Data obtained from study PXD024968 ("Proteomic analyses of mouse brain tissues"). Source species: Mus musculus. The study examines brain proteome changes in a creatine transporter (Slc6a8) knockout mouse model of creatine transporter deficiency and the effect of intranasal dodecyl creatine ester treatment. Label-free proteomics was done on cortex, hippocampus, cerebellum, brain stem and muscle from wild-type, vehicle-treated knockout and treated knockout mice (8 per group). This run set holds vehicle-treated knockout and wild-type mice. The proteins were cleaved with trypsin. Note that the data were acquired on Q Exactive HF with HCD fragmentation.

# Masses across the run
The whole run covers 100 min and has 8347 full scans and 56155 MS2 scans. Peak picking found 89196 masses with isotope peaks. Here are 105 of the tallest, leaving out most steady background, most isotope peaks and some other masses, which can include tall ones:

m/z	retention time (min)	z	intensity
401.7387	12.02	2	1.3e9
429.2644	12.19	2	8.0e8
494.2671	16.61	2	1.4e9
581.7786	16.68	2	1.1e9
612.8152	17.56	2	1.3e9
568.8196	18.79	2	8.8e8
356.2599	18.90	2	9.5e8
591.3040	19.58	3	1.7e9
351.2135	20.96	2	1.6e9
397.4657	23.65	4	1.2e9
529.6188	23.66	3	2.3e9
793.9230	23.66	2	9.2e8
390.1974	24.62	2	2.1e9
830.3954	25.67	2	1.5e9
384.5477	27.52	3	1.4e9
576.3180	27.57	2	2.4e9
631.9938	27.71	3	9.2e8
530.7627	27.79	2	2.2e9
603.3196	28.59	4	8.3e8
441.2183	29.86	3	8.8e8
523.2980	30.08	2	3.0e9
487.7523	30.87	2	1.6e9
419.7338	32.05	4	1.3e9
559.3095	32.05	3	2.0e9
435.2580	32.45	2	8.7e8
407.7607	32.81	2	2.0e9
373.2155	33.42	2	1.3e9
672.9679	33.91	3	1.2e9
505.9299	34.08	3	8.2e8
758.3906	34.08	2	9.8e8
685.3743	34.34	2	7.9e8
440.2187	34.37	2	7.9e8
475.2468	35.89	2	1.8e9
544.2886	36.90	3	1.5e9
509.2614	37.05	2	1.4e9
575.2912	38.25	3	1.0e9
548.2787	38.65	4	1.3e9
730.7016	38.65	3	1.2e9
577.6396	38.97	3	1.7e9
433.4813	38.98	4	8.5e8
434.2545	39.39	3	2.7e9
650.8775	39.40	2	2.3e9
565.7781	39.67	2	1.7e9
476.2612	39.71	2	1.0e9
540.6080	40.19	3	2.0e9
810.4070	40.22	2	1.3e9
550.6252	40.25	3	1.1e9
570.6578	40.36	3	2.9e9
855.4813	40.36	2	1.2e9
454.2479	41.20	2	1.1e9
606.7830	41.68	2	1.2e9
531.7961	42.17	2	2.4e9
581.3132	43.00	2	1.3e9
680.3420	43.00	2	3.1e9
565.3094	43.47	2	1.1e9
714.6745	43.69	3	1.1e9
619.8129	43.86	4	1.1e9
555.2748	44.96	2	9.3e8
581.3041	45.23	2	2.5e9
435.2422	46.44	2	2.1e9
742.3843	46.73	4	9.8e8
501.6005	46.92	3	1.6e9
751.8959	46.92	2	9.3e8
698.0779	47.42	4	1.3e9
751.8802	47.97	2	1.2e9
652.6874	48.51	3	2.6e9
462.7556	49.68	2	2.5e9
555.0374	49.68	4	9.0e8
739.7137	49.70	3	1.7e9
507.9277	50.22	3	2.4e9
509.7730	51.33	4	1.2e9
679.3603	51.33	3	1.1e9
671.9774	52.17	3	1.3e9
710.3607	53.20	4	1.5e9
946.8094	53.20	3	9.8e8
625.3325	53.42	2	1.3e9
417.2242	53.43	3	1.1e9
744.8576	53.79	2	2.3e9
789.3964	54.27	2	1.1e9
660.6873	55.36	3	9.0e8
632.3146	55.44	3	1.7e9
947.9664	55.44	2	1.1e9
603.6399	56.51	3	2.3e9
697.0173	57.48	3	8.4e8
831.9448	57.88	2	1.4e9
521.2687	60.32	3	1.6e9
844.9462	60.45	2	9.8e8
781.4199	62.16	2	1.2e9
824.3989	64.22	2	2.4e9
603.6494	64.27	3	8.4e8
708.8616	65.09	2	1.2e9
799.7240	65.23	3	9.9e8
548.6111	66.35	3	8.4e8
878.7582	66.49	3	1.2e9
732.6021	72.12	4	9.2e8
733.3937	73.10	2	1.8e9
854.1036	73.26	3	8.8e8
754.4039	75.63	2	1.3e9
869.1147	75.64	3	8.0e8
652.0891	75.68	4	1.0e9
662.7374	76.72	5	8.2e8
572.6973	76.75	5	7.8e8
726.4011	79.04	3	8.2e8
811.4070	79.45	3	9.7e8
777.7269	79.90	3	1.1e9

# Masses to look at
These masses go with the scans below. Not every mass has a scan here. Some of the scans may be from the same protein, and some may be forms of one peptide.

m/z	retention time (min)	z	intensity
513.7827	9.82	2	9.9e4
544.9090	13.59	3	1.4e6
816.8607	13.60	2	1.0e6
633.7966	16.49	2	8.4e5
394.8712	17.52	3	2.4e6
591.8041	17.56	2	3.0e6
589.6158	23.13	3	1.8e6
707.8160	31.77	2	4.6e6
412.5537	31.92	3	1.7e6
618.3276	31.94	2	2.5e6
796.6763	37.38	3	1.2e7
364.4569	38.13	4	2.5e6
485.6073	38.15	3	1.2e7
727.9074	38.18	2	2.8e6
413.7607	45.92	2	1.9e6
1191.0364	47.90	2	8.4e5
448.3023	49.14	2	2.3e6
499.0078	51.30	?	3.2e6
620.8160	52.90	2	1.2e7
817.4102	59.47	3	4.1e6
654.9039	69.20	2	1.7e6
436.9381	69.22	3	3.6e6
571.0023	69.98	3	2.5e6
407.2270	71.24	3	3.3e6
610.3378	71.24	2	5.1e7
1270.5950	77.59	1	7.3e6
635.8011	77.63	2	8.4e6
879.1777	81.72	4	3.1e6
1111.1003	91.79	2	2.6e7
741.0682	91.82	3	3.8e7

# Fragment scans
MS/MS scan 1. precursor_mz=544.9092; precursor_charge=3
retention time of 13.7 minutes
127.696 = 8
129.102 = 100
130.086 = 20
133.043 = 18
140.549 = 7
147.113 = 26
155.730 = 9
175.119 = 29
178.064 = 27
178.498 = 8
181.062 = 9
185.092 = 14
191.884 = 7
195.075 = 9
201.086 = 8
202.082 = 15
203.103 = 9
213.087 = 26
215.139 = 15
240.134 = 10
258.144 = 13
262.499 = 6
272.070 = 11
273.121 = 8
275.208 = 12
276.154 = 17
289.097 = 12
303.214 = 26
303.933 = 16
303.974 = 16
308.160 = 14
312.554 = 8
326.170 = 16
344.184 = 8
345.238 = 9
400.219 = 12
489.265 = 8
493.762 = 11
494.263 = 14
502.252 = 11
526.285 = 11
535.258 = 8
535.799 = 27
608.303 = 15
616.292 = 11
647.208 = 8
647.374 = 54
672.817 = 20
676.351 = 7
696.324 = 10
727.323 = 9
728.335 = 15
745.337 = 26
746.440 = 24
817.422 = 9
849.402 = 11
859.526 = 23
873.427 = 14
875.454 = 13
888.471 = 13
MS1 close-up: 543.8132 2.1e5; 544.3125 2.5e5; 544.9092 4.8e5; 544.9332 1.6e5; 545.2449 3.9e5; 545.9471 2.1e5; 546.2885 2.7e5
Sequence: C[Carbamidomethyl]QEGGDIKENPEEK
P(correct): 99%
Protein: Junctophilin-1 (Jph1, Q9ET80)
What each peak is: 129.10: y1-H2O; 130.09: y1-NH3; 133.04: a1; 147.11: y1; 203.10: y3 2+; 258.14: y2-H2O; 272.07: b2-NH3; 276.15: y2; 289.10: b2; 493.76: y8 2+; 502.25: y4; 608.30: y11 2+; 616.29: y5; 647.21: b6; 672.82: y12 2+; 727.32: y6-H2O; 728.34: y13-NH3 2+; 745.34: y6; 873.43: y7

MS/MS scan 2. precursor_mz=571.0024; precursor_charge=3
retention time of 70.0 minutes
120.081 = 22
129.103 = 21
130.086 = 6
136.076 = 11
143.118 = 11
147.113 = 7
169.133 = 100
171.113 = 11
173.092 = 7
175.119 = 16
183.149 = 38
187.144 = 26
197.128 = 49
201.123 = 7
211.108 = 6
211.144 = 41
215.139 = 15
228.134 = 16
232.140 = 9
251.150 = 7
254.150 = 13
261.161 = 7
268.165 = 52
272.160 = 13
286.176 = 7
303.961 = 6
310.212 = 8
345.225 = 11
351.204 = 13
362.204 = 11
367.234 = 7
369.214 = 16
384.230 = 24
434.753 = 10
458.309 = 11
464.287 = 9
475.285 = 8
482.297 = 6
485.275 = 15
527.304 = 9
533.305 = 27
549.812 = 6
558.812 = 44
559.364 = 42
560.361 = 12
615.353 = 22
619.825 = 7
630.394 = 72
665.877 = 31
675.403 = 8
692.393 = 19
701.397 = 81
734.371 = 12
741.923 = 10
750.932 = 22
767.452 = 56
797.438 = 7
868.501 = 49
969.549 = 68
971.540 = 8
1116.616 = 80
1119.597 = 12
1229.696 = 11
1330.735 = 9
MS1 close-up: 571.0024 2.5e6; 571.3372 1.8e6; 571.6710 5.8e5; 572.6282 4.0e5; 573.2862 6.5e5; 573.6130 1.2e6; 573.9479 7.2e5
Sequence: LPVATIFTTHATLLGR
P(correct): 99%
Protein: Glycogen [starch] synthase, muscle (Gys1, Q9Z1E4)
What each peak is: 120.08: immonium F; 143.12: int VA-CO; 169.13: int PV-CO; 171.11: int VA; 173.09: int AT; 175.12: y1; 183.15: a2; 187.14: int TI-CO; 197.13: int PV; 211.14: b2; 215.14: int TI; 232.14: y2; 254.15: int VAT-H2O; 261.16: int IF; 268.17: int PVA; 272.16: int VAT; 286.18: int ATI; 310.21: b3; 345.23: y3; 362.20: int TIF; 369.21: int PVAT; 384.23: y7 2+; 434.75: y8 2+; 458.31: y4; 464.29: b5-H2O; 482.30: b5; 485.28: y9 2+; 533.31: y15 3+; 549.81: y10-H2O 2+; 558.81: y10 2+; 615.35: y11 2+; 630.39: y6; 665.88: y12 2+; 692.39: y13-H2O 2+; 701.40: y13 2+; 741.92: y14-H2O 2+; 750.93: y14 2+; 767.45: y7; 868.50: y8; 969.55: y9; 1116.62: y10; 1229.70: y11

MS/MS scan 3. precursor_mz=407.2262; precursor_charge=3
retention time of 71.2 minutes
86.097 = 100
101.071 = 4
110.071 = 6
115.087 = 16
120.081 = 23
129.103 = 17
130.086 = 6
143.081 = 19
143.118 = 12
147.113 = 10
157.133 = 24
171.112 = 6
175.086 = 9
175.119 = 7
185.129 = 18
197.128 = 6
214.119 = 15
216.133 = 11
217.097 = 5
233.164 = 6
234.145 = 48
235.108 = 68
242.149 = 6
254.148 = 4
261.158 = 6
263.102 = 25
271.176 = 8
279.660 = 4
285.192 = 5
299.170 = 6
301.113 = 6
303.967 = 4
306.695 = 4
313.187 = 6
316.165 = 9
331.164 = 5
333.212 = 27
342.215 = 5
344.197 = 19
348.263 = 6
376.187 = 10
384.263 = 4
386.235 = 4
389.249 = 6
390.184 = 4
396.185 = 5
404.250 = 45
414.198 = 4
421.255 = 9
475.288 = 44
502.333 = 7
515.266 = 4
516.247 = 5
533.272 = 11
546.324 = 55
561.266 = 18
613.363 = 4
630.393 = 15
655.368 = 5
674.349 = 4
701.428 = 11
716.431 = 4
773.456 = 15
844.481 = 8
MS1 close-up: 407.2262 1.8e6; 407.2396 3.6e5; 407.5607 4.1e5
Sequence: DFLAGGIAAAVSK
P(correct): 99%
Protein: ADP/ATP translocase 1 (Slc25a4, P48962)
What each peak is: 86.10: immonium L/I; 115.09: int AA-CO; 120.08: immonium F; 129.10: y1-H2O; 130.09: y1-NH3; 143.08: int AA; 143.12: int GI-CO; 147.11: y1; 157.13: int LA-CO; 171.11: int GI; 185.13: int LA; 214.12: int AAA; 216.13: y2-H2O; 233.16: int FL-CO; 234.15: y2; 235.11: a2; 242.15: int LAG; 261.16: int FL; 263.10: b2; 299.17: int LAGG; 313.19: int GIAA; 333.21: y3; 376.19: b3; 386.24: y4-H2O; 404.25: y4; 475.29: y5; 533.27: a6; 546.32: y6; 561.27: b6; 674.35: b7; 716.43: y8; 773.46: y9; 844.48: y10

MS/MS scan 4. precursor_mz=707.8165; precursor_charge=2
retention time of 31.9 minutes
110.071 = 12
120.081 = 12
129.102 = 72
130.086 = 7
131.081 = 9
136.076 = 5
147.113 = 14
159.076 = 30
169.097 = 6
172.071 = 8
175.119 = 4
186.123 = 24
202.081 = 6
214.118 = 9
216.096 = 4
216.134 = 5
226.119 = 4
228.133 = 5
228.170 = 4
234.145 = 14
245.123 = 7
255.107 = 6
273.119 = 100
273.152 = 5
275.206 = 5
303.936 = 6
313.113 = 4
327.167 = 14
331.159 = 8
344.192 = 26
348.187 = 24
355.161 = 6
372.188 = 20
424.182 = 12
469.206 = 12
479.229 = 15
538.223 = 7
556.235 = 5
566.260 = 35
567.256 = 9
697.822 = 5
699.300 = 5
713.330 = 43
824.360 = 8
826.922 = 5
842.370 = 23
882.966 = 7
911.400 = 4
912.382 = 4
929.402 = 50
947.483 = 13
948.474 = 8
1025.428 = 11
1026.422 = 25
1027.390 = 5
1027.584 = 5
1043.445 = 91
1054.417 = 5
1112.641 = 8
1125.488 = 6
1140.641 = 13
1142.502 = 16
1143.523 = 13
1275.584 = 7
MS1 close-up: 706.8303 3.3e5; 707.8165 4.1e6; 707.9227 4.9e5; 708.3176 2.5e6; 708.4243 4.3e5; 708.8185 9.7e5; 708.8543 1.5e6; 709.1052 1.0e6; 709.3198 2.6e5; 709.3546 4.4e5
Sequence: TGNVNSEFSMNSK
P(correct): 99%
Protein: Myosin light chain kinase 2, skeletal/cardiac muscle (Mylk2, Q8VCR8)
What each peak is: 120.08: immonium F; 129.10: y1-H2O; 130.09: y1-NH3; 131.08: a2; 147.11: y1; 159.08: b2; 172.07: int GN; 186.12: int NV-CO; 202.08: int NS; 214.12: int NV; 216.13: y2-H2O; 234.15: y2; 245.12: a3; 255.11: b3-H2O; 273.12: b3; 331.16: y3-NH3; 344.19: a4; 348.19: y3; 355.16: b4-NH3; 372.19: b4; 469.21: b5-NH3; 479.23: y4; 556.24: b6-NH3; 566.26: y5; 699.30: prec-NH3 2+; 713.33: y6; 824.36: y7-H2O; 842.37: y7; 911.40: y8-H2O; 912.38: y8-NH3; 929.40: y8; 1025.43: y9-H2O; 1026.42: y9-NH3; 1043.45: y9; 1125.49: y10-NH3

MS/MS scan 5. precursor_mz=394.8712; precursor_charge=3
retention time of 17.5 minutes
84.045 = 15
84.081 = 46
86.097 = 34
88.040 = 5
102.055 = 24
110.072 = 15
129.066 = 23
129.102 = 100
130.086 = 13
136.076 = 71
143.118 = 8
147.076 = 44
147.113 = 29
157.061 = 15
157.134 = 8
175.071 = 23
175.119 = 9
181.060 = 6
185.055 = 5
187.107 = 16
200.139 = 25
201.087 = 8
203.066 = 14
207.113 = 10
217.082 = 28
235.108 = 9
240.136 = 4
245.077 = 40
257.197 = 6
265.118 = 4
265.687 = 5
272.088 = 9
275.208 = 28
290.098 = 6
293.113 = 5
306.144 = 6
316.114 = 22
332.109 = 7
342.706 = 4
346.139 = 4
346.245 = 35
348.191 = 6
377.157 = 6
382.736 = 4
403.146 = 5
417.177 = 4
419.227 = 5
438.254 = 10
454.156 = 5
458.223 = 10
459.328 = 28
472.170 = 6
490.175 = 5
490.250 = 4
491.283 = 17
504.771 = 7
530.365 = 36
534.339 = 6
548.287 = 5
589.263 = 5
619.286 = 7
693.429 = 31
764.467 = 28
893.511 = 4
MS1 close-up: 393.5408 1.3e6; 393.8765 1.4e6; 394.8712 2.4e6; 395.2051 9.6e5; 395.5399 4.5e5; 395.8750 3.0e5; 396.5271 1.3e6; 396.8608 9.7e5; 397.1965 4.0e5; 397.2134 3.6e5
Sequence: SSDEAYAIAKK
P(correct): 99%
Protein: Succinate--CoA ligase [ADP-forming] subunit beta, mitochondrial (Sucla2, Q9Z2I9)
What each peak is: 84.05: immonium E-H2O; 84.08: immonium K-NH3; 86.10: immonium L/I; 88.04: immonium D; 102.06: immonium E; 129.10: y1-H2O; 130.09: y1-NH3; 136.08: immonium Y; 147.08: a2; 147.11: y1; 157.06: b2-H2O; 175.07: b2; 185.06: int SD-H2O; 200.14: int AK; 201.09: int EA; 203.07: int SD; 207.11: int AY-CO; 217.08: int DE-CO; 235.11: int AY; 245.08: int DE; 257.20: y2-H2O; 265.69: y5 2+; 272.09: b3-H2O; 275.21: y2; 290.10: b3; 306.14: int AYA; 316.11: int DEA; 332.11: int SDE; 346.25: y3; 348.19: int YAI; 382.74: y7 2+; 403.15: int SDEA; 419.23: int AYAI; 438.25: y8-H2O 2+; 459.33: y4; 472.17: b5-H2O; 490.18: b5; 504.77: y9 2+; 530.37: y5; 548.29: y10 2+; 693.43: y6; 764.47: y7; 893.51: y8

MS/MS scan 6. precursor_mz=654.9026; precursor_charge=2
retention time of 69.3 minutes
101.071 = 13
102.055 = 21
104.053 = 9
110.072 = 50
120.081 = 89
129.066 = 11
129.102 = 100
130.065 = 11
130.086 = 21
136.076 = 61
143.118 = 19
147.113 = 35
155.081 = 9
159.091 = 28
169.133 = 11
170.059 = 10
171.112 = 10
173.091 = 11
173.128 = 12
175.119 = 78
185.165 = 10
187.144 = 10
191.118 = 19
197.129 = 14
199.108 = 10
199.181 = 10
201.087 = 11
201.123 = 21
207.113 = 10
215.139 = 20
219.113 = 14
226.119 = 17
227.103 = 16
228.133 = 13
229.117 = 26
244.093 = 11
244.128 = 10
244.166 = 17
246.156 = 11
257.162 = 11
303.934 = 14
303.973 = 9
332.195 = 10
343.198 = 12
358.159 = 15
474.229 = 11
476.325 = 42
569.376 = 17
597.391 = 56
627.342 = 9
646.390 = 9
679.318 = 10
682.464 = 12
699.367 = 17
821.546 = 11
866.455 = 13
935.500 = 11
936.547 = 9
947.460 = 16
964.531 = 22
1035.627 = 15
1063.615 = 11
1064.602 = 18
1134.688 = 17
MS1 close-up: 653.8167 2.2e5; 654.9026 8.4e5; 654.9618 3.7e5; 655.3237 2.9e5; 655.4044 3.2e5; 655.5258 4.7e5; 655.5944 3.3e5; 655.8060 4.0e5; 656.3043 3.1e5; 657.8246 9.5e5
Sequence: DLEIRIPVVVR
P(correct): 99%
Protein: Succinate--CoA ligase [ADP-forming] subunit beta, mitochondrial (Sucla2, Q9Z2I9)
What each peak is: 102.06: immonium E; 175.12: y1; 201.12: a2; 229.12: b2; 257.16: y2-NH3; 358.16: b3; 476.33: y8 2+; 569.38: y5; 597.39: y10 2+; 627.34: b5; 646.39: prec-NH3 2+; 682.46: y6; 821.55: y7-NH3; 936.55: b8; 1035.63: b9; 1134.69: b10

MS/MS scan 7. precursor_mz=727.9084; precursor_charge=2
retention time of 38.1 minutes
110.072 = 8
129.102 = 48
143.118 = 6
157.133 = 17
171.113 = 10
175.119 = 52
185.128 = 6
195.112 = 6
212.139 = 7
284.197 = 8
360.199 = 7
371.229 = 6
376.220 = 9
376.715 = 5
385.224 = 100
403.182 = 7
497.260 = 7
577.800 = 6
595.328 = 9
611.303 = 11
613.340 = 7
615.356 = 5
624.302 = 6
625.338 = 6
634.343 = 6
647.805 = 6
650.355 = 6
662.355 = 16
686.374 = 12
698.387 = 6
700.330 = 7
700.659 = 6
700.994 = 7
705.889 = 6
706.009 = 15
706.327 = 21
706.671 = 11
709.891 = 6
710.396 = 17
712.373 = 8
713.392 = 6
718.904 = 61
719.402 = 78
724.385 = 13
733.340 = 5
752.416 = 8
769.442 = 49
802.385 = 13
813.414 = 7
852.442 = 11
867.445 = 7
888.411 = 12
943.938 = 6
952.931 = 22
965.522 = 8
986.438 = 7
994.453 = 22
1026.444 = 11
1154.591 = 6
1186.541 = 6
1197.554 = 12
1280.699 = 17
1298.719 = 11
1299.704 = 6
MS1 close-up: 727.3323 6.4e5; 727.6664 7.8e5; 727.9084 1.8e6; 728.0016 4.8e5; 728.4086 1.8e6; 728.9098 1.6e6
Sequence: GLLSSLDHTSIRR
P(correct): 90%
Protein: Cytochrome c1, heme protein, mitochondrial (Cyc1, Q9D0M3)
What each peak is: 110.07: immonium H; 143.12: a2; 171.11: b2; 175.12: y1; 284.20: b3; 371.23: b4; 376.22: y6-H2O 2+; 376.72: y6-NH3 2+; 385.22: y6 2+; 403.18: int SSLD; 497.26: b10-H2O 2+; 577.80: y10-NH3 2+; 615.36: y5-NH3; 634.34: y11-NH3 2+; 686.37: b7; 718.90: prec-H2O 2+; 719.40: prec-NH3 2+; 752.42: y6-NH3; 769.44: y6; 867.45: y7-NH3; 1154.59: y10-NH3; 1280.70: b12

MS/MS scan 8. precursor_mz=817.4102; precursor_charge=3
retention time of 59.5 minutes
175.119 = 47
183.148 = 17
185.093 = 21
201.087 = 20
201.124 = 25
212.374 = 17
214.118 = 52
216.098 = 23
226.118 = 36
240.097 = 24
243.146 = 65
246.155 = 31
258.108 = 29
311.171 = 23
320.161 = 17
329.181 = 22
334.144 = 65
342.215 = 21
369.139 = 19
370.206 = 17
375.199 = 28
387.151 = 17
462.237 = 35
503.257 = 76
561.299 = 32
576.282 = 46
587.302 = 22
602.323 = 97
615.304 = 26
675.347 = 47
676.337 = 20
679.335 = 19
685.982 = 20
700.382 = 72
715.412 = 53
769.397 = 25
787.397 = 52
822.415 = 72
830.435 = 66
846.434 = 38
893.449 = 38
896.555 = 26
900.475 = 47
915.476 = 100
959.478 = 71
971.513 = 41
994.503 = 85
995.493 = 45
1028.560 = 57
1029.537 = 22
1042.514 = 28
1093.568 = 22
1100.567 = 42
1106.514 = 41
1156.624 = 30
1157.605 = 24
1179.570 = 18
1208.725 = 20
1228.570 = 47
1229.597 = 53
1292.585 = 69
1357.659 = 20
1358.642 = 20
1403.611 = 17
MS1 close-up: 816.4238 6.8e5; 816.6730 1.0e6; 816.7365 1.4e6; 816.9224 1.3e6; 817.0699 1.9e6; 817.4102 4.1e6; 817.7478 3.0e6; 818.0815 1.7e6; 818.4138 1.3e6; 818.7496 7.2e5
Sequence: LSQDKQSLAEEQVTAFVNKPSM
P(correct): 99%
Protein: Junctophilin-1 (Jph1, Q9ET80)
What each peak is: 201.12: b2; 311.17: b3-H2O; 320.16: int TAF; 329.18: b3; 334.14: y3; 342.22: int VNK; 369.14: int EEQ-H2O; 387.15: int EEQ; 462.24: y4; 576.28: y5; 615.30: b11 2+; 675.35: y6; 679.34: b12 2+; 787.40: b7; 822.42: y7; 893.45: y8; 900.48: b8; 971.51: b9; 994.50: y9; 995.49: y18-NH3 2+; 1093.57: y10; 1100.57: b10; 1229.60: b11; 1357.66: b12

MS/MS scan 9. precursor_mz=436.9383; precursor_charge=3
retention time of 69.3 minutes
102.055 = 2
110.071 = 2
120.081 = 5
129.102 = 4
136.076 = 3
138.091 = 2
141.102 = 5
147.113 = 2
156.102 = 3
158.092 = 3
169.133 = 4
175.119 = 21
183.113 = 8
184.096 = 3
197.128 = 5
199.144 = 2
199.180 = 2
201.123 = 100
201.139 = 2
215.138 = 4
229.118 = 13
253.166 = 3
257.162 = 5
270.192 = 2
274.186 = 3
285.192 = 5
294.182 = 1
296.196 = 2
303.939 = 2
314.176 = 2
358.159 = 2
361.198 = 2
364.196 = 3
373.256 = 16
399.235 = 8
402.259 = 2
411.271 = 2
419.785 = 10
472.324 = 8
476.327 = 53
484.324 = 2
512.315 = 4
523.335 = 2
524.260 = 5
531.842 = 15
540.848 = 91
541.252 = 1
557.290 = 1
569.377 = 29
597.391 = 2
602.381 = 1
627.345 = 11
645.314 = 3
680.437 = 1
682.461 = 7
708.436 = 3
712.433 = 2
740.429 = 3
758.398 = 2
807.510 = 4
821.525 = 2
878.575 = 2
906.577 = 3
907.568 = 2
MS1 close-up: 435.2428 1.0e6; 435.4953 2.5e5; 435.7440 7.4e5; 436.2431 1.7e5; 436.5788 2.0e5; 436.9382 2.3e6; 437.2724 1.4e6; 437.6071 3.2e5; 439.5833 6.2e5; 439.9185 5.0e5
Same neutral mass as scan 6, in a different charge state and at about the same time. Shared peaks include that scan's b2, b3, b5, y1, y5, y6, y8 2+ and y10 2+.
Sequence: DLEIRIPVVVR
P(correct): 99%
Protein: Succinate--CoA ligase [ADP-forming] subunit beta, mitochondrial (Sucla2, Q9Z2I9)
What each peak is: 102.06: immonium E; 158.09: y1-NH3; 169.13: int PV-CO; 175.12: y1; 197.13: int PV; 199.14: int VV; 201.12: a2; 229.12: b2; 257.16: y2-NH3; 270.19: int IR; 274.19: y2; 285.19: y5 2+; 296.20: int PVV; 314.18: b5 2+; 358.16: b3; 373.26: y3; 399.24: int EIR; 411.27: y7-NH3 2+; 419.79: y7 2+; 472.32: y4; 476.33: y8 2+; 512.32: int LEIR; 531.84: y9-H2O 2+; 540.85: y9 2+; 569.38: y5; 597.39: y10 2+; 627.35: b5; 682.46: y6; 712.43: a6; 740.43: b6

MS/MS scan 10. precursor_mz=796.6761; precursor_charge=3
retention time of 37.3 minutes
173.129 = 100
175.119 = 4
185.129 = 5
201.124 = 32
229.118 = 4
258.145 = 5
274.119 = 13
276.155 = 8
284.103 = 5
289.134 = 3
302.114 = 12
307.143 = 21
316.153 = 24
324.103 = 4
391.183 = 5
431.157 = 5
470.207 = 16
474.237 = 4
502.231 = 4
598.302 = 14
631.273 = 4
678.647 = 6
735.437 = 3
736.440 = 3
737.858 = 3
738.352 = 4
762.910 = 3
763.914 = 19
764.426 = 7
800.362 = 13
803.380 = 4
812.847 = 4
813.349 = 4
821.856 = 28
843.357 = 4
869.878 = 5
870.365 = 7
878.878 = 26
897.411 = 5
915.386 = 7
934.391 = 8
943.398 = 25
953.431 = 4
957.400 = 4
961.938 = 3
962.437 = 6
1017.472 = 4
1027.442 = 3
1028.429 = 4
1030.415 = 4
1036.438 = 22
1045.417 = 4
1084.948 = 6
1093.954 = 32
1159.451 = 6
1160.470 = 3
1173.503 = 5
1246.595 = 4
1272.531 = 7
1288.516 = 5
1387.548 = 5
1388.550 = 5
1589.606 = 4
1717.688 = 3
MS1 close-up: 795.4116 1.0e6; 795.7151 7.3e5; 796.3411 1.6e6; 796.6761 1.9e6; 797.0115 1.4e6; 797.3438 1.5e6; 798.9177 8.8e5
Sequence: unidentified
Seems to contain ions of: SLDWENPTEREDDSDKYC[Carbamidomethyl]K (3+), giving 201.12: b2; 307.14: y2; 316.15: b3; 470.21: y3; 502.23: b4; 598.30: y4; 631.27: b5; 800.36: y6; 915.39: y7; 1030.42: y8; 1159.45: y9

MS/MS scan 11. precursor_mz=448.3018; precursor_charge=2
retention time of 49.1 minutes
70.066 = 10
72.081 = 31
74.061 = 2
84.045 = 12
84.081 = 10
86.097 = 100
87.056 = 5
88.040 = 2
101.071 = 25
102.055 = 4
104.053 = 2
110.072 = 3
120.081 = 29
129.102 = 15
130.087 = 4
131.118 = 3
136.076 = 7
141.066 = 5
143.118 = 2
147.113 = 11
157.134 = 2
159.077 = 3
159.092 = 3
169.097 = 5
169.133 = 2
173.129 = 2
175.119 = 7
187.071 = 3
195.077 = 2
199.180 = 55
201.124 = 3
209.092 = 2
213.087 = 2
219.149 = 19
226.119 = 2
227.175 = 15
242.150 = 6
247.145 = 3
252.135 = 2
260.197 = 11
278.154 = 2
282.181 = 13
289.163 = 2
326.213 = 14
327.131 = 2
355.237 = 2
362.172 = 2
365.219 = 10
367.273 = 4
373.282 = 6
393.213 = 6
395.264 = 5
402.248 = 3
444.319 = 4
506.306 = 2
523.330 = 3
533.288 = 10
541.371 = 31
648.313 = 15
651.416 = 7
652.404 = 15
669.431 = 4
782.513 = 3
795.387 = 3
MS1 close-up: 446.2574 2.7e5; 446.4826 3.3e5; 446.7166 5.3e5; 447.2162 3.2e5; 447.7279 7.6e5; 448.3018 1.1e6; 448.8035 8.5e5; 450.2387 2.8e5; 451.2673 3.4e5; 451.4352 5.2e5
Sequence: LLQPALLK
P(correct): 99%
Protein: Striated muscle-specific serine/threonine-protein kinase (Speg, Q62407) (or a close relative)
What each peak is: 70.07: immonium P; 84.05: immonium Q-NH3; 84.08: immonium K-NH3; 86.10: immonium L/I; 101.07: immonium Q; 129.10: y1-H2O; 130.09: y1-NH3; 147.11: y1; 169.10: int PA; 199.18: a2; 226.12: int QP; 227.18: b2; 242.15: int LQ; 260.20: y2; 282.18: int PAL; 355.24: b3; 373.28: y3; 395.26: int PALL; 444.32: y4; 523.33: b5; 541.37: y5; 652.40: y6-NH3; 669.43: y6; 782.51: y7

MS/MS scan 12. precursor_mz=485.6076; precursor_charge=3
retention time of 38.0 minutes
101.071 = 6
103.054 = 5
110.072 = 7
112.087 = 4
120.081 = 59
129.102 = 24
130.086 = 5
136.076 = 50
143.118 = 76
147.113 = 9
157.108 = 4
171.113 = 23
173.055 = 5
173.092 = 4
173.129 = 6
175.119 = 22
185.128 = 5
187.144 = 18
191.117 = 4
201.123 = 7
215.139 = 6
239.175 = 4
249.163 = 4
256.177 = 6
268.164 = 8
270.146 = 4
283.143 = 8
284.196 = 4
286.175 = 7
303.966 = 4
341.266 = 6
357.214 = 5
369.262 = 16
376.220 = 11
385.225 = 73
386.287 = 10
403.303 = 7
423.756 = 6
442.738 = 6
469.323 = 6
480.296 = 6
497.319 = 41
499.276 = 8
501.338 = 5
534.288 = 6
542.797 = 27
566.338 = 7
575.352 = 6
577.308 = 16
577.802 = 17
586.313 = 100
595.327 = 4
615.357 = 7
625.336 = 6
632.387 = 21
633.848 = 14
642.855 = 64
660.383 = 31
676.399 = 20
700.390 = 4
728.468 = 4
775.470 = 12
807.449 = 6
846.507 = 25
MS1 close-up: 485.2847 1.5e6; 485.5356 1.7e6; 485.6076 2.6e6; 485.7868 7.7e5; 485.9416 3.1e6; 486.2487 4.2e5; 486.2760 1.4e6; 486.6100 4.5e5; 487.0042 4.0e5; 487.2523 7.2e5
The same neutral mass as scan 7, in a different charge state and at about the same time. The peaks in common include that scan's b2, b3, y1 and y6 2+.
Sequence: GLLSSLDHTSIRR
P(correct): 99%
Protein: Cytochrome c1, heme protein, mitochondrial (Cyc1, Q9D0M3)
What each peak is: 110.07: immonium H; 112.09: immonium R-NH3; 143.12: a2; 157.11: y1-H2O; 171.11: b2; 173.13: int LS-CO; 175.12: y1; 201.12: int LS; 284.20: b3; 376.22: y6-H2O 2+; 385.23: y6 2+; 442.74: y7 2+; 499.28: y8 2+; 534.29: y9-NH3 2+; 542.80: y9 2+; 577.31: y10-H2O 2+; 577.80: y10-NH3 2+; 586.31: y10 2+; 615.36: y5-NH3; 632.39: y5; 633.85: y11-H2O 2+; 642.86: y11 2+

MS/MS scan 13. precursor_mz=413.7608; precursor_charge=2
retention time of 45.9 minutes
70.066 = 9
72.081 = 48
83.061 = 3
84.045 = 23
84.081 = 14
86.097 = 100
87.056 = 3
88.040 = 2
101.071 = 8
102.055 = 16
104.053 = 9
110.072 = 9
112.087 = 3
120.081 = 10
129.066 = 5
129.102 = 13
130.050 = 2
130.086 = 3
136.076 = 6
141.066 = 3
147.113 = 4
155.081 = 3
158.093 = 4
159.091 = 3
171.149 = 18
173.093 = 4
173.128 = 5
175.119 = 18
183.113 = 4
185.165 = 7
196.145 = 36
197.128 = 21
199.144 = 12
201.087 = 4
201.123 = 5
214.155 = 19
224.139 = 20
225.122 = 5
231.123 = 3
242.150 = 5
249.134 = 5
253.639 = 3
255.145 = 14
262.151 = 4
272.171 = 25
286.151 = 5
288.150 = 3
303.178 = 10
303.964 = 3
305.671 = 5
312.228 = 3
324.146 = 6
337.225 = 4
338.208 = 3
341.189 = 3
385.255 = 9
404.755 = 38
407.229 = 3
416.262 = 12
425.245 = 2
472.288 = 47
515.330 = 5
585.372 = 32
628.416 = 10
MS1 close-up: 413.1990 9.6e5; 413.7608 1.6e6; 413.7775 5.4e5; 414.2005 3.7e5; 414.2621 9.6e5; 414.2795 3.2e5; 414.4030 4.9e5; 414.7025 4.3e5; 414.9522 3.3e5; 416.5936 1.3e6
Sequence: QLLSIPR
P(correct): 99%
Protein: Striated muscle-specific serine/threonine-protein kinase (Speg, Q62407) (or a close relative)
What each peak is: 70.07: immonium P; 84.05: immonium Q-NH3; 86.10: immonium L/I; 101.07: a1; 112.09: immonium R-NH3; 158.09: y1-NH3; 173.13: int LS-CO; 175.12: y1; 183.11: int LS-H2O; 201.12: int LS; 214.16: a2; 224.14: b2-H2O; 225.12: b2-NH3; 242.15: b2; 255.15: y2-NH3; 272.17: y2; 337.23: b3-H2O; 338.21: b3-NH3; 385.26: y3; 404.76: prec-H2O 2+; 472.29: y4; 585.37: y5

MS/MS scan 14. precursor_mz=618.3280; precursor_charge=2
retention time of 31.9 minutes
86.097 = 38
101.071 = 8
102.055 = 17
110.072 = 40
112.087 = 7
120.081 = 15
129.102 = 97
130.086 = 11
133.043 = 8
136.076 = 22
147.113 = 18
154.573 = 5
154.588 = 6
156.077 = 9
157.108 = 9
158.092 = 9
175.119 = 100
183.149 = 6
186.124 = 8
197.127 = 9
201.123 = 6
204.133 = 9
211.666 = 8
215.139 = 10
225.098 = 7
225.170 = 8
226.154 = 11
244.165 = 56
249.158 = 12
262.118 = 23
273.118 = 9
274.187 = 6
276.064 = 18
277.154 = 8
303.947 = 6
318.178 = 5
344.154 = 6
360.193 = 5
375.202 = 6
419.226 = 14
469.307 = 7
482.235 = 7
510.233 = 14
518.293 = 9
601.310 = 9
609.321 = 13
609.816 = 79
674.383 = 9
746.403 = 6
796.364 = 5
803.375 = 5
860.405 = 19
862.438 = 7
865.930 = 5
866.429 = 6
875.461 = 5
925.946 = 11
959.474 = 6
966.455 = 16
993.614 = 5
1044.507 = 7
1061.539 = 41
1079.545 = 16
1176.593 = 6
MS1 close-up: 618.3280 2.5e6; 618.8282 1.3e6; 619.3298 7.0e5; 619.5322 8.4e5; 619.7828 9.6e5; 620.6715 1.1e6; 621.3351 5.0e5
Sequence: RIGLFNSSADR
P(correct): 99%
Protein: Glycogen [starch] synthase, muscle (Gys1, Q9Z1E4)
What each peak is: 86.10: immonium L/I; 112.09: immonium R-NH3; 120.08: immonium F; 157.11: y1-H2O; 158.09: y1-NH3; 175.12: y1; 273.12: y2-NH3; 318.18: int GLF; 344.15: y3-NH3; 375.20: int LFN; 609.32: prec-H2O 2+; 609.82: prec-NH3 2+; 796.36: y7; 875.46: b8; 966.46: y9; 1044.51: b10-NH3; 1061.54: b10; 1079.55: y10

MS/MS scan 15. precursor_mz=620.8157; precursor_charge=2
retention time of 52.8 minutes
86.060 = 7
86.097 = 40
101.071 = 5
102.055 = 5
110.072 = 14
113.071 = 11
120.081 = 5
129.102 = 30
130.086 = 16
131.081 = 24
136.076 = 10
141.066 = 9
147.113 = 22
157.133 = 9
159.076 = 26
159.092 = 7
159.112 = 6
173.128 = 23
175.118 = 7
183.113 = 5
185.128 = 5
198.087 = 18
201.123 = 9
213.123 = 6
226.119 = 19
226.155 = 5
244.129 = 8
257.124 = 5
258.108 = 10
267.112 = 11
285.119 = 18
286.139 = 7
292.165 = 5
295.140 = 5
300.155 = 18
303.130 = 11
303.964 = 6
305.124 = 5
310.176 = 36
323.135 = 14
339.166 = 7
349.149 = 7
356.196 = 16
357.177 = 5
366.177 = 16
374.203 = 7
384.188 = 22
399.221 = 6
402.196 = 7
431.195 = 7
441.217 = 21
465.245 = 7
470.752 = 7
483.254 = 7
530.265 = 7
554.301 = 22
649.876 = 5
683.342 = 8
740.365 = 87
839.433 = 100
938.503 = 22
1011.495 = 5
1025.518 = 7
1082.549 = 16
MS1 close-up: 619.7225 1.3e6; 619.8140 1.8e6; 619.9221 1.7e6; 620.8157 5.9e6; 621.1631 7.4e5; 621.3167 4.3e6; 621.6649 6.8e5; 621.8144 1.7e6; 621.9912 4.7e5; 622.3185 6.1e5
Sequence: GTGSVVGELMYK
P(correct): 99%
Protein: Electrogenic aspartate/glutamate antiporter SLC25A12, mitochondrial (Slc25a12, Q8BH59)
What each peak is: 86.10: immonium L/I; 102.06: immonium E; 129.10: y1-H2O; 130.09: y1-NH3; 131.08: a2; 136.08: immonium Y; 141.07: b2-H2O; 147.11: y1; 159.08: b2; 198.09: b3-H2O; 226.12: int GSV-H2O; 244.13: int GSV; 285.12: b4-H2O; 286.14: int VGE; 292.17: y2-H2O; 300.16: int GEL; 303.13: b4; 310.18: y2; 374.20: a5; 384.19: b5-H2O; 399.22: int VGEL; 402.20: b5; 431.20: int GELM; 441.22: y3; 483.25: b6-H2O; 554.30: y4; 683.34: y5; 740.37: y6; 839.43: y7; 938.50: y8; 1082.55: y10

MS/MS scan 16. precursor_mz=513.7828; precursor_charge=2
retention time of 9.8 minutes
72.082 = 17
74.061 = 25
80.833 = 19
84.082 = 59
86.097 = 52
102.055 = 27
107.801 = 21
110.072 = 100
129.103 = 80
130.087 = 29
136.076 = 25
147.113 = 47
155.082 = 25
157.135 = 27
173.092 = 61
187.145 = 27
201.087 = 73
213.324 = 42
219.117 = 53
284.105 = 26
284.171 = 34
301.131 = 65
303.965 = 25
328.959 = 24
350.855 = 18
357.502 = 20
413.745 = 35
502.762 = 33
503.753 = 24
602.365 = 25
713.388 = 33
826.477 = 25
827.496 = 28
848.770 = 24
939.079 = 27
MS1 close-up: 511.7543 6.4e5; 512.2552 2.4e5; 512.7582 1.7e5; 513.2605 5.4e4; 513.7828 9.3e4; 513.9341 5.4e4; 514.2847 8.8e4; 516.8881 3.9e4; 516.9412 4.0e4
Sequence: AELSDKVHK
P(correct): 99%
Protein: Myosin-11 (Myh11, O08638)
What each peak is: 72.08: immonium V; 84.08: immonium K-NH3; 86.10: immonium L/I; 102.06: immonium E; 110.07: immonium H; 129.10: y1-H2O; 130.09: y1-NH3; 147.11: y1; 173.09: a2; 201.09: b2; 284.17: y2; 413.75: y7 2+; 713.39: y6; 826.48: y7

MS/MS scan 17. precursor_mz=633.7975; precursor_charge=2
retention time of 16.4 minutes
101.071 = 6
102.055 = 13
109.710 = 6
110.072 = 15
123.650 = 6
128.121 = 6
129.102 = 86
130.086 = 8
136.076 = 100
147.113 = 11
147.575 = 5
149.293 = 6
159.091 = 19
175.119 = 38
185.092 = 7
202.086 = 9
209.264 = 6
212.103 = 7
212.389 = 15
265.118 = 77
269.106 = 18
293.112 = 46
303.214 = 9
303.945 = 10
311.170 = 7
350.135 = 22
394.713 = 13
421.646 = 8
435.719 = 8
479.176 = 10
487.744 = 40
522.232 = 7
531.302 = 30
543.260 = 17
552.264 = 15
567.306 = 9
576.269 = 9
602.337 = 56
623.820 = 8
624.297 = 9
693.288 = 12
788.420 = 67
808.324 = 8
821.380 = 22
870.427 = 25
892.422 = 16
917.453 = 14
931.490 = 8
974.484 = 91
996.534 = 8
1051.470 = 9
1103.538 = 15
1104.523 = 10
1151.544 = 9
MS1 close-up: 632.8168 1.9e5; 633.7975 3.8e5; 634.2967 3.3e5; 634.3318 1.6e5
Sequence: YEGEWANNKR
P(correct): 99%
Protein: Junctophilin-1 (Jph1, Q9ET80)
What each peak is: 102.06: immonium E; 136.08: immonium Y; 159.09: immonium W; 175.12: y1; 265.12: a2; 293.11: b2; 303.21: y2; 350.14: b3; 394.71: y6 2+; 479.18: b4; 487.74: y8 2+; 531.30: y4; 543.26: y9-H2O 2+; 552.26: y9 2+; 602.34: y5; 788.42: y6; 917.45: y7; 974.48: y8; 1103.54: y9

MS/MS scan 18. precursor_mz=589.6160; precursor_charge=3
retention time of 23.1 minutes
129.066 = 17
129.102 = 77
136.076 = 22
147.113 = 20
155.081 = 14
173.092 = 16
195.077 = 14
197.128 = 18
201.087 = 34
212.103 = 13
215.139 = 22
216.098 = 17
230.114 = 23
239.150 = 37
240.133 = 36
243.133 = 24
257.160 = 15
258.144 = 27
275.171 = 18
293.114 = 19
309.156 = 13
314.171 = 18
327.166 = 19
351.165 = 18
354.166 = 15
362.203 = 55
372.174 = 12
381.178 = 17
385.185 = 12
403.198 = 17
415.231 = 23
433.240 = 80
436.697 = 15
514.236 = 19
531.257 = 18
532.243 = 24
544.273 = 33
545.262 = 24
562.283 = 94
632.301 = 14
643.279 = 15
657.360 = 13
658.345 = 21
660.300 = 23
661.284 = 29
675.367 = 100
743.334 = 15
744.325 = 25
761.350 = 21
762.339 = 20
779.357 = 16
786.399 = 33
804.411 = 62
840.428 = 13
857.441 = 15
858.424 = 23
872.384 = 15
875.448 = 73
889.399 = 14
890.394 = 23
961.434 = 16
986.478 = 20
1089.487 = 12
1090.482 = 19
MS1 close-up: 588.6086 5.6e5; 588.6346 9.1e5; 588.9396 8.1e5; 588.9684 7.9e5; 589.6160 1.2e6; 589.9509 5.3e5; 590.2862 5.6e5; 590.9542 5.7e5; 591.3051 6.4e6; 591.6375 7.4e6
Sequence: ELEELM[Oxidation]QSSPC[Carbamidomethyl]VLSK at M+1
P(correct): 20%
Other contenders: LETMNQC[Carbamidomethyl]WESVLQK at M+1, probability 5%; none of these, probability 75%
Different peptides fit this precursor.
Protein: WD repeat-containing and planar cell polarity effector protein fritz homolog (Wdpcp, Q8C456), if the peptide is right
What each peak is (first sequence): 129.10: y1-H2O; 147.11: y1; 215.14: a2; 243.13: b2; 354.17: b3-H2O; 372.17: b3; 743.33: b6-H2O; 761.35: b6; 872.38: b7-NH3; 889.40: b7; 890.39: b7 iso1

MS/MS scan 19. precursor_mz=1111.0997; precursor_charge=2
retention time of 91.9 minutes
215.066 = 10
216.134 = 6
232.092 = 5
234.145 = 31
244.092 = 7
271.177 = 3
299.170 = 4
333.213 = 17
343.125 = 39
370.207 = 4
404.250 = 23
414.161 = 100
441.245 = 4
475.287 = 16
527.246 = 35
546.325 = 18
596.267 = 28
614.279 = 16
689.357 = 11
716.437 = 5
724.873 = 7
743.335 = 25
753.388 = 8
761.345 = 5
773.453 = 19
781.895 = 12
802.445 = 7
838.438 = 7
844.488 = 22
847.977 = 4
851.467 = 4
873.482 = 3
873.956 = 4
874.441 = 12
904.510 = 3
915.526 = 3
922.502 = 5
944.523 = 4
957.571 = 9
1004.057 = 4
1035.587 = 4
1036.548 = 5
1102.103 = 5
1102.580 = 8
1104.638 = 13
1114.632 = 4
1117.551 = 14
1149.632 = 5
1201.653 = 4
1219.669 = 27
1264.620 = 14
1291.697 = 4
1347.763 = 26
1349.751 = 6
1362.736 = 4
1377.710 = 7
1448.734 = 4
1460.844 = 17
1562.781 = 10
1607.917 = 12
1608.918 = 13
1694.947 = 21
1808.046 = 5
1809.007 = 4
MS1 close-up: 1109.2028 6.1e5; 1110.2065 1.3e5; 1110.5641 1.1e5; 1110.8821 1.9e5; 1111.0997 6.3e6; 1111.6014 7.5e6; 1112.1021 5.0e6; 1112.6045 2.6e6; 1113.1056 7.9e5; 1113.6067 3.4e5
Relative to scan 3, the neutral mass is about 1001.53 Da heavier. The peaks in common include that scan's y2, y3, y4, y5, y6, y9 and y10. Moved by the same mass: that scan's b2 to 1264.62 (b11 here), b3 to 1377.71 (b12 here), b6 to 1562.78 (b15 here).
Sequence: [Acetyl]-GDQALSFLKDFLAGGIAAAVSK
P(correct): 99%
Protein: ADP/ATP translocase 1 (Slc25a4, P48962)
What each peak is: 215.07: b2; 216.13: y2-H2O; 234.15: y2; 244.09: int DQ; 299.17: int LAGG; 333.21: y3; 343.13: b3; 404.25: y4; 414.16: b4; 475.29: y5; 527.25: b5; 546.33: y6; 596.27: b6-H2O; 614.28: b6; 689.36: b12 2+; 724.87: b13 2+; 743.34: b7-H2O; 753.39: b14 2+; 761.35: b7; 773.45: y9; 781.90: b15 2+; 838.44: b16 2+; 844.49: y10; 847.98: y17 2+; 873.96: b17 2+; 904.51: y18 2+; 957.57: y11; 1004.06: y20 2+; 1102.58: prec-NH3 2+; 1104.64: y12; 1117.55: b10; 1201.65: y13-H2O; 1219.67: y13; 1264.62: b11; 1347.76: y14; 1377.71: b12; 1448.73: b13; 1460.84: y15; 1562.78: b15; 1607.92: y16; 1608.92: y16 iso1; 1694.95: y17; 1808.05: y18

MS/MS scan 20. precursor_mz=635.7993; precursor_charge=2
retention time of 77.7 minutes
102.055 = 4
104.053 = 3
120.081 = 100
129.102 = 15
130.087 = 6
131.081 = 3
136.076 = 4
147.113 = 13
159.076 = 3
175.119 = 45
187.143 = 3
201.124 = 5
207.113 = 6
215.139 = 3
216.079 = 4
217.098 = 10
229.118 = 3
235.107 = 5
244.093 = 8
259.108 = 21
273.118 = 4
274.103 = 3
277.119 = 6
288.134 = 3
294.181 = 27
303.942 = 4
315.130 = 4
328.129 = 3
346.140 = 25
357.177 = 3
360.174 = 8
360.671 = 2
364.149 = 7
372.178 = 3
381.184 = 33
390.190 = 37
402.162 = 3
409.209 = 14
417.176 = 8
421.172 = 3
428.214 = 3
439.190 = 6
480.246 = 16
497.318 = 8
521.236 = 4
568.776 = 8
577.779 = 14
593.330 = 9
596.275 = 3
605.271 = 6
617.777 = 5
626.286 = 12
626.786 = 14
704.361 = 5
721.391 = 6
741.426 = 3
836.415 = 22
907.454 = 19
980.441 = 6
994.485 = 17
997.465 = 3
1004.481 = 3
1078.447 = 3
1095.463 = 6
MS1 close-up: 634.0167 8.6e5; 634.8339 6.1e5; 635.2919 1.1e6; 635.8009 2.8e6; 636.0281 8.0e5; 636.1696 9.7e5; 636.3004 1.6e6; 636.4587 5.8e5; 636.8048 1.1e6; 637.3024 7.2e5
Sequence: [Acetyl]-SFSADQIADFK
P(correct): 99%
Protein: Isoform MLC3 of Myosin light chain 1/3, skeletal muscle isoform (Myl1, P05977-2) (or a close relative)
What each peak is: 102.06: a1; 120.08: immonium F; 129.10: y1-H2O; 130.09: y1-NH3; 131.08: int SA-CO; 147.11: y1; 159.08: int SA; 207.11: int FS-CO; 217.10: int FS-H2O; 235.11: int FS; 244.09: int DQ; 259.11: b2-H2O; 274.10: int SAD; 277.12: b2; 294.18: y2; 315.13: int ADQ; 346.14: b3-H2O; 357.18: int DQI; 364.15: b3; 402.16: int SADQ; 409.21: y3; 417.18: b4-H2O; 421.17: int FSAD; 428.21: int ADQI; 480.25: y4; 593.33: y5; 704.36: y6-NH3; 721.39: y6; 836.42: y7; 907.45: y8; 994.49: y9

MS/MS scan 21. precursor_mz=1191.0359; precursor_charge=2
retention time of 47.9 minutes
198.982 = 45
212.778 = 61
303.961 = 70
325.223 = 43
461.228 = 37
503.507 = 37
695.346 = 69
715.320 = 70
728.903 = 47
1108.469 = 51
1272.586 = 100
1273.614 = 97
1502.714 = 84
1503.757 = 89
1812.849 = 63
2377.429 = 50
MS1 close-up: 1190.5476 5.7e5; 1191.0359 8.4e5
Sequence: AFPDHFTYEPHEVDATQGYR at M+1
P(correct): 60%
Other contenders: none of these, probability 40%
Protein: Glycogen [starch] synthase, muscle (Gys1, Q9Z1E4), if the peptide is right
What each peak is: 695.35: y6; 715.32: b6; 1108.47: b9; 1272.59: y11; 1812.85: y15

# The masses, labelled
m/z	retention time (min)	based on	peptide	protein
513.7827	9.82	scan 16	AELSDKVHK	Myh11
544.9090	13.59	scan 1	C[Carbamidomethyl]QEGGDIKENPEEK	Jph1
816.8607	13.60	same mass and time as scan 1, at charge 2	C[Carbamidomethyl]QEGGDIKENPEEK	Jph1
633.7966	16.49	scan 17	YEGEWANNKR	Jph1
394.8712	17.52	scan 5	SSDEAYAIAKK	Sucla2
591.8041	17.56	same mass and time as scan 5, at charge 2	SSDEAYAIAKK	Sucla2
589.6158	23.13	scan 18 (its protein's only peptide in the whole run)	ELEELM[Oxidation]QSSPC[Carbamidomethyl]VLSK at M+1 (only a guess)	Wdpcp, if the peptide is right (rests on one peptide)
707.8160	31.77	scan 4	TGNVNSEFSMNSK	Mylk2
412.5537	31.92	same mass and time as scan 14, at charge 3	RIGLFNSSADR	Gys1
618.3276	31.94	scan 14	RIGLFNSSADR	Gys1
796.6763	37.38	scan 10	unknown	-
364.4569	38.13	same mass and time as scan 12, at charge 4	GLLSSLDHTSIRR	Cyc1
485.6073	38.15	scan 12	GLLSSLDHTSIRR	Cyc1
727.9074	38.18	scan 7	GLLSSLDHTSIRR	Cyc1
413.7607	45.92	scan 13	QLLSIPR	Speg (or a close relative)
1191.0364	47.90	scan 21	AFPDHFTYEPHEVDATQGYR at M+1 (uncertain)	Gys1, if the peptide is right
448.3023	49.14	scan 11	LLQPALLK	Speg (or a close relative)
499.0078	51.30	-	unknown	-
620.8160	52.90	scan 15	GTGSVVGELMYK	Slc25a12
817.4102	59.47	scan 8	LSQDKQSLAEEQVTAFVNKPSM	Jph1
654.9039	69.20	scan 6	DLEIRIPVVVR	Sucla2
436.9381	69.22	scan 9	DLEIRIPVVVR	Sucla2
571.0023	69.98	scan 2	LPVATIFTTHATLLGR	Gys1
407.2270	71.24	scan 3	DFLAGGIAAAVSK	Slc25a4
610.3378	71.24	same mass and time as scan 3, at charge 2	DFLAGGIAAAVSK	Slc25a4
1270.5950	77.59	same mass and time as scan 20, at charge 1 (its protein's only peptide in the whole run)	[Acetyl]-SFSADQIADFK	Myl1 (or a close relative) (rests on one peptide)
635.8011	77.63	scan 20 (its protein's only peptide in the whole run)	[Acetyl]-SFSADQIADFK	Myl1 (or a close relative) (rests on one peptide)
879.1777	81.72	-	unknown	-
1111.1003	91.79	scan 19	[Acetyl]-GDQALSFLKDFLAGGIAAAVSK	Slc25a4
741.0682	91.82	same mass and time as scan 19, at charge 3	[Acetyl]-GDQALSFLKDFLAGGIAAAVSK	Slc25a4

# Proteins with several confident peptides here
- Scans 1, 8 and 17: 3 peptides of Junctophilin-1 (Jph1, Q9ET80). These scans cover residues 304-313, 428-441 and 495-516 of its 660 residues.
- Scans 2 and 14: 2 peptides of Glycogen [starch] synthase, muscle (Gys1, Q9Z1E4). These scans cover residues 196-211 and 462-472 of its 738 residues. Scan 21 may belong here too.
- Scans 3 and 19: 2 peptides of ADP/ATP translocase 1 (Slc25a4, P48962). These scans cover residues 2-23 of its 298 residues.
- Scans 5, 6 and 9: 2 peptides of Succinate--CoA ligase [ADP-forming] subunit beta, mitochondrial (Sucla2, Q9Z2I9). These scans cover residues 79-89 and 397-407 of its 463 residues.
- Scans 11 and 13: 2 peptides of Striated muscle-specific serine/threonine-protein kinase (Speg, Q62407). These scans cover residues 1012-1019 and 2643-2649 of its 3262 residues. Each could also come from a close relative.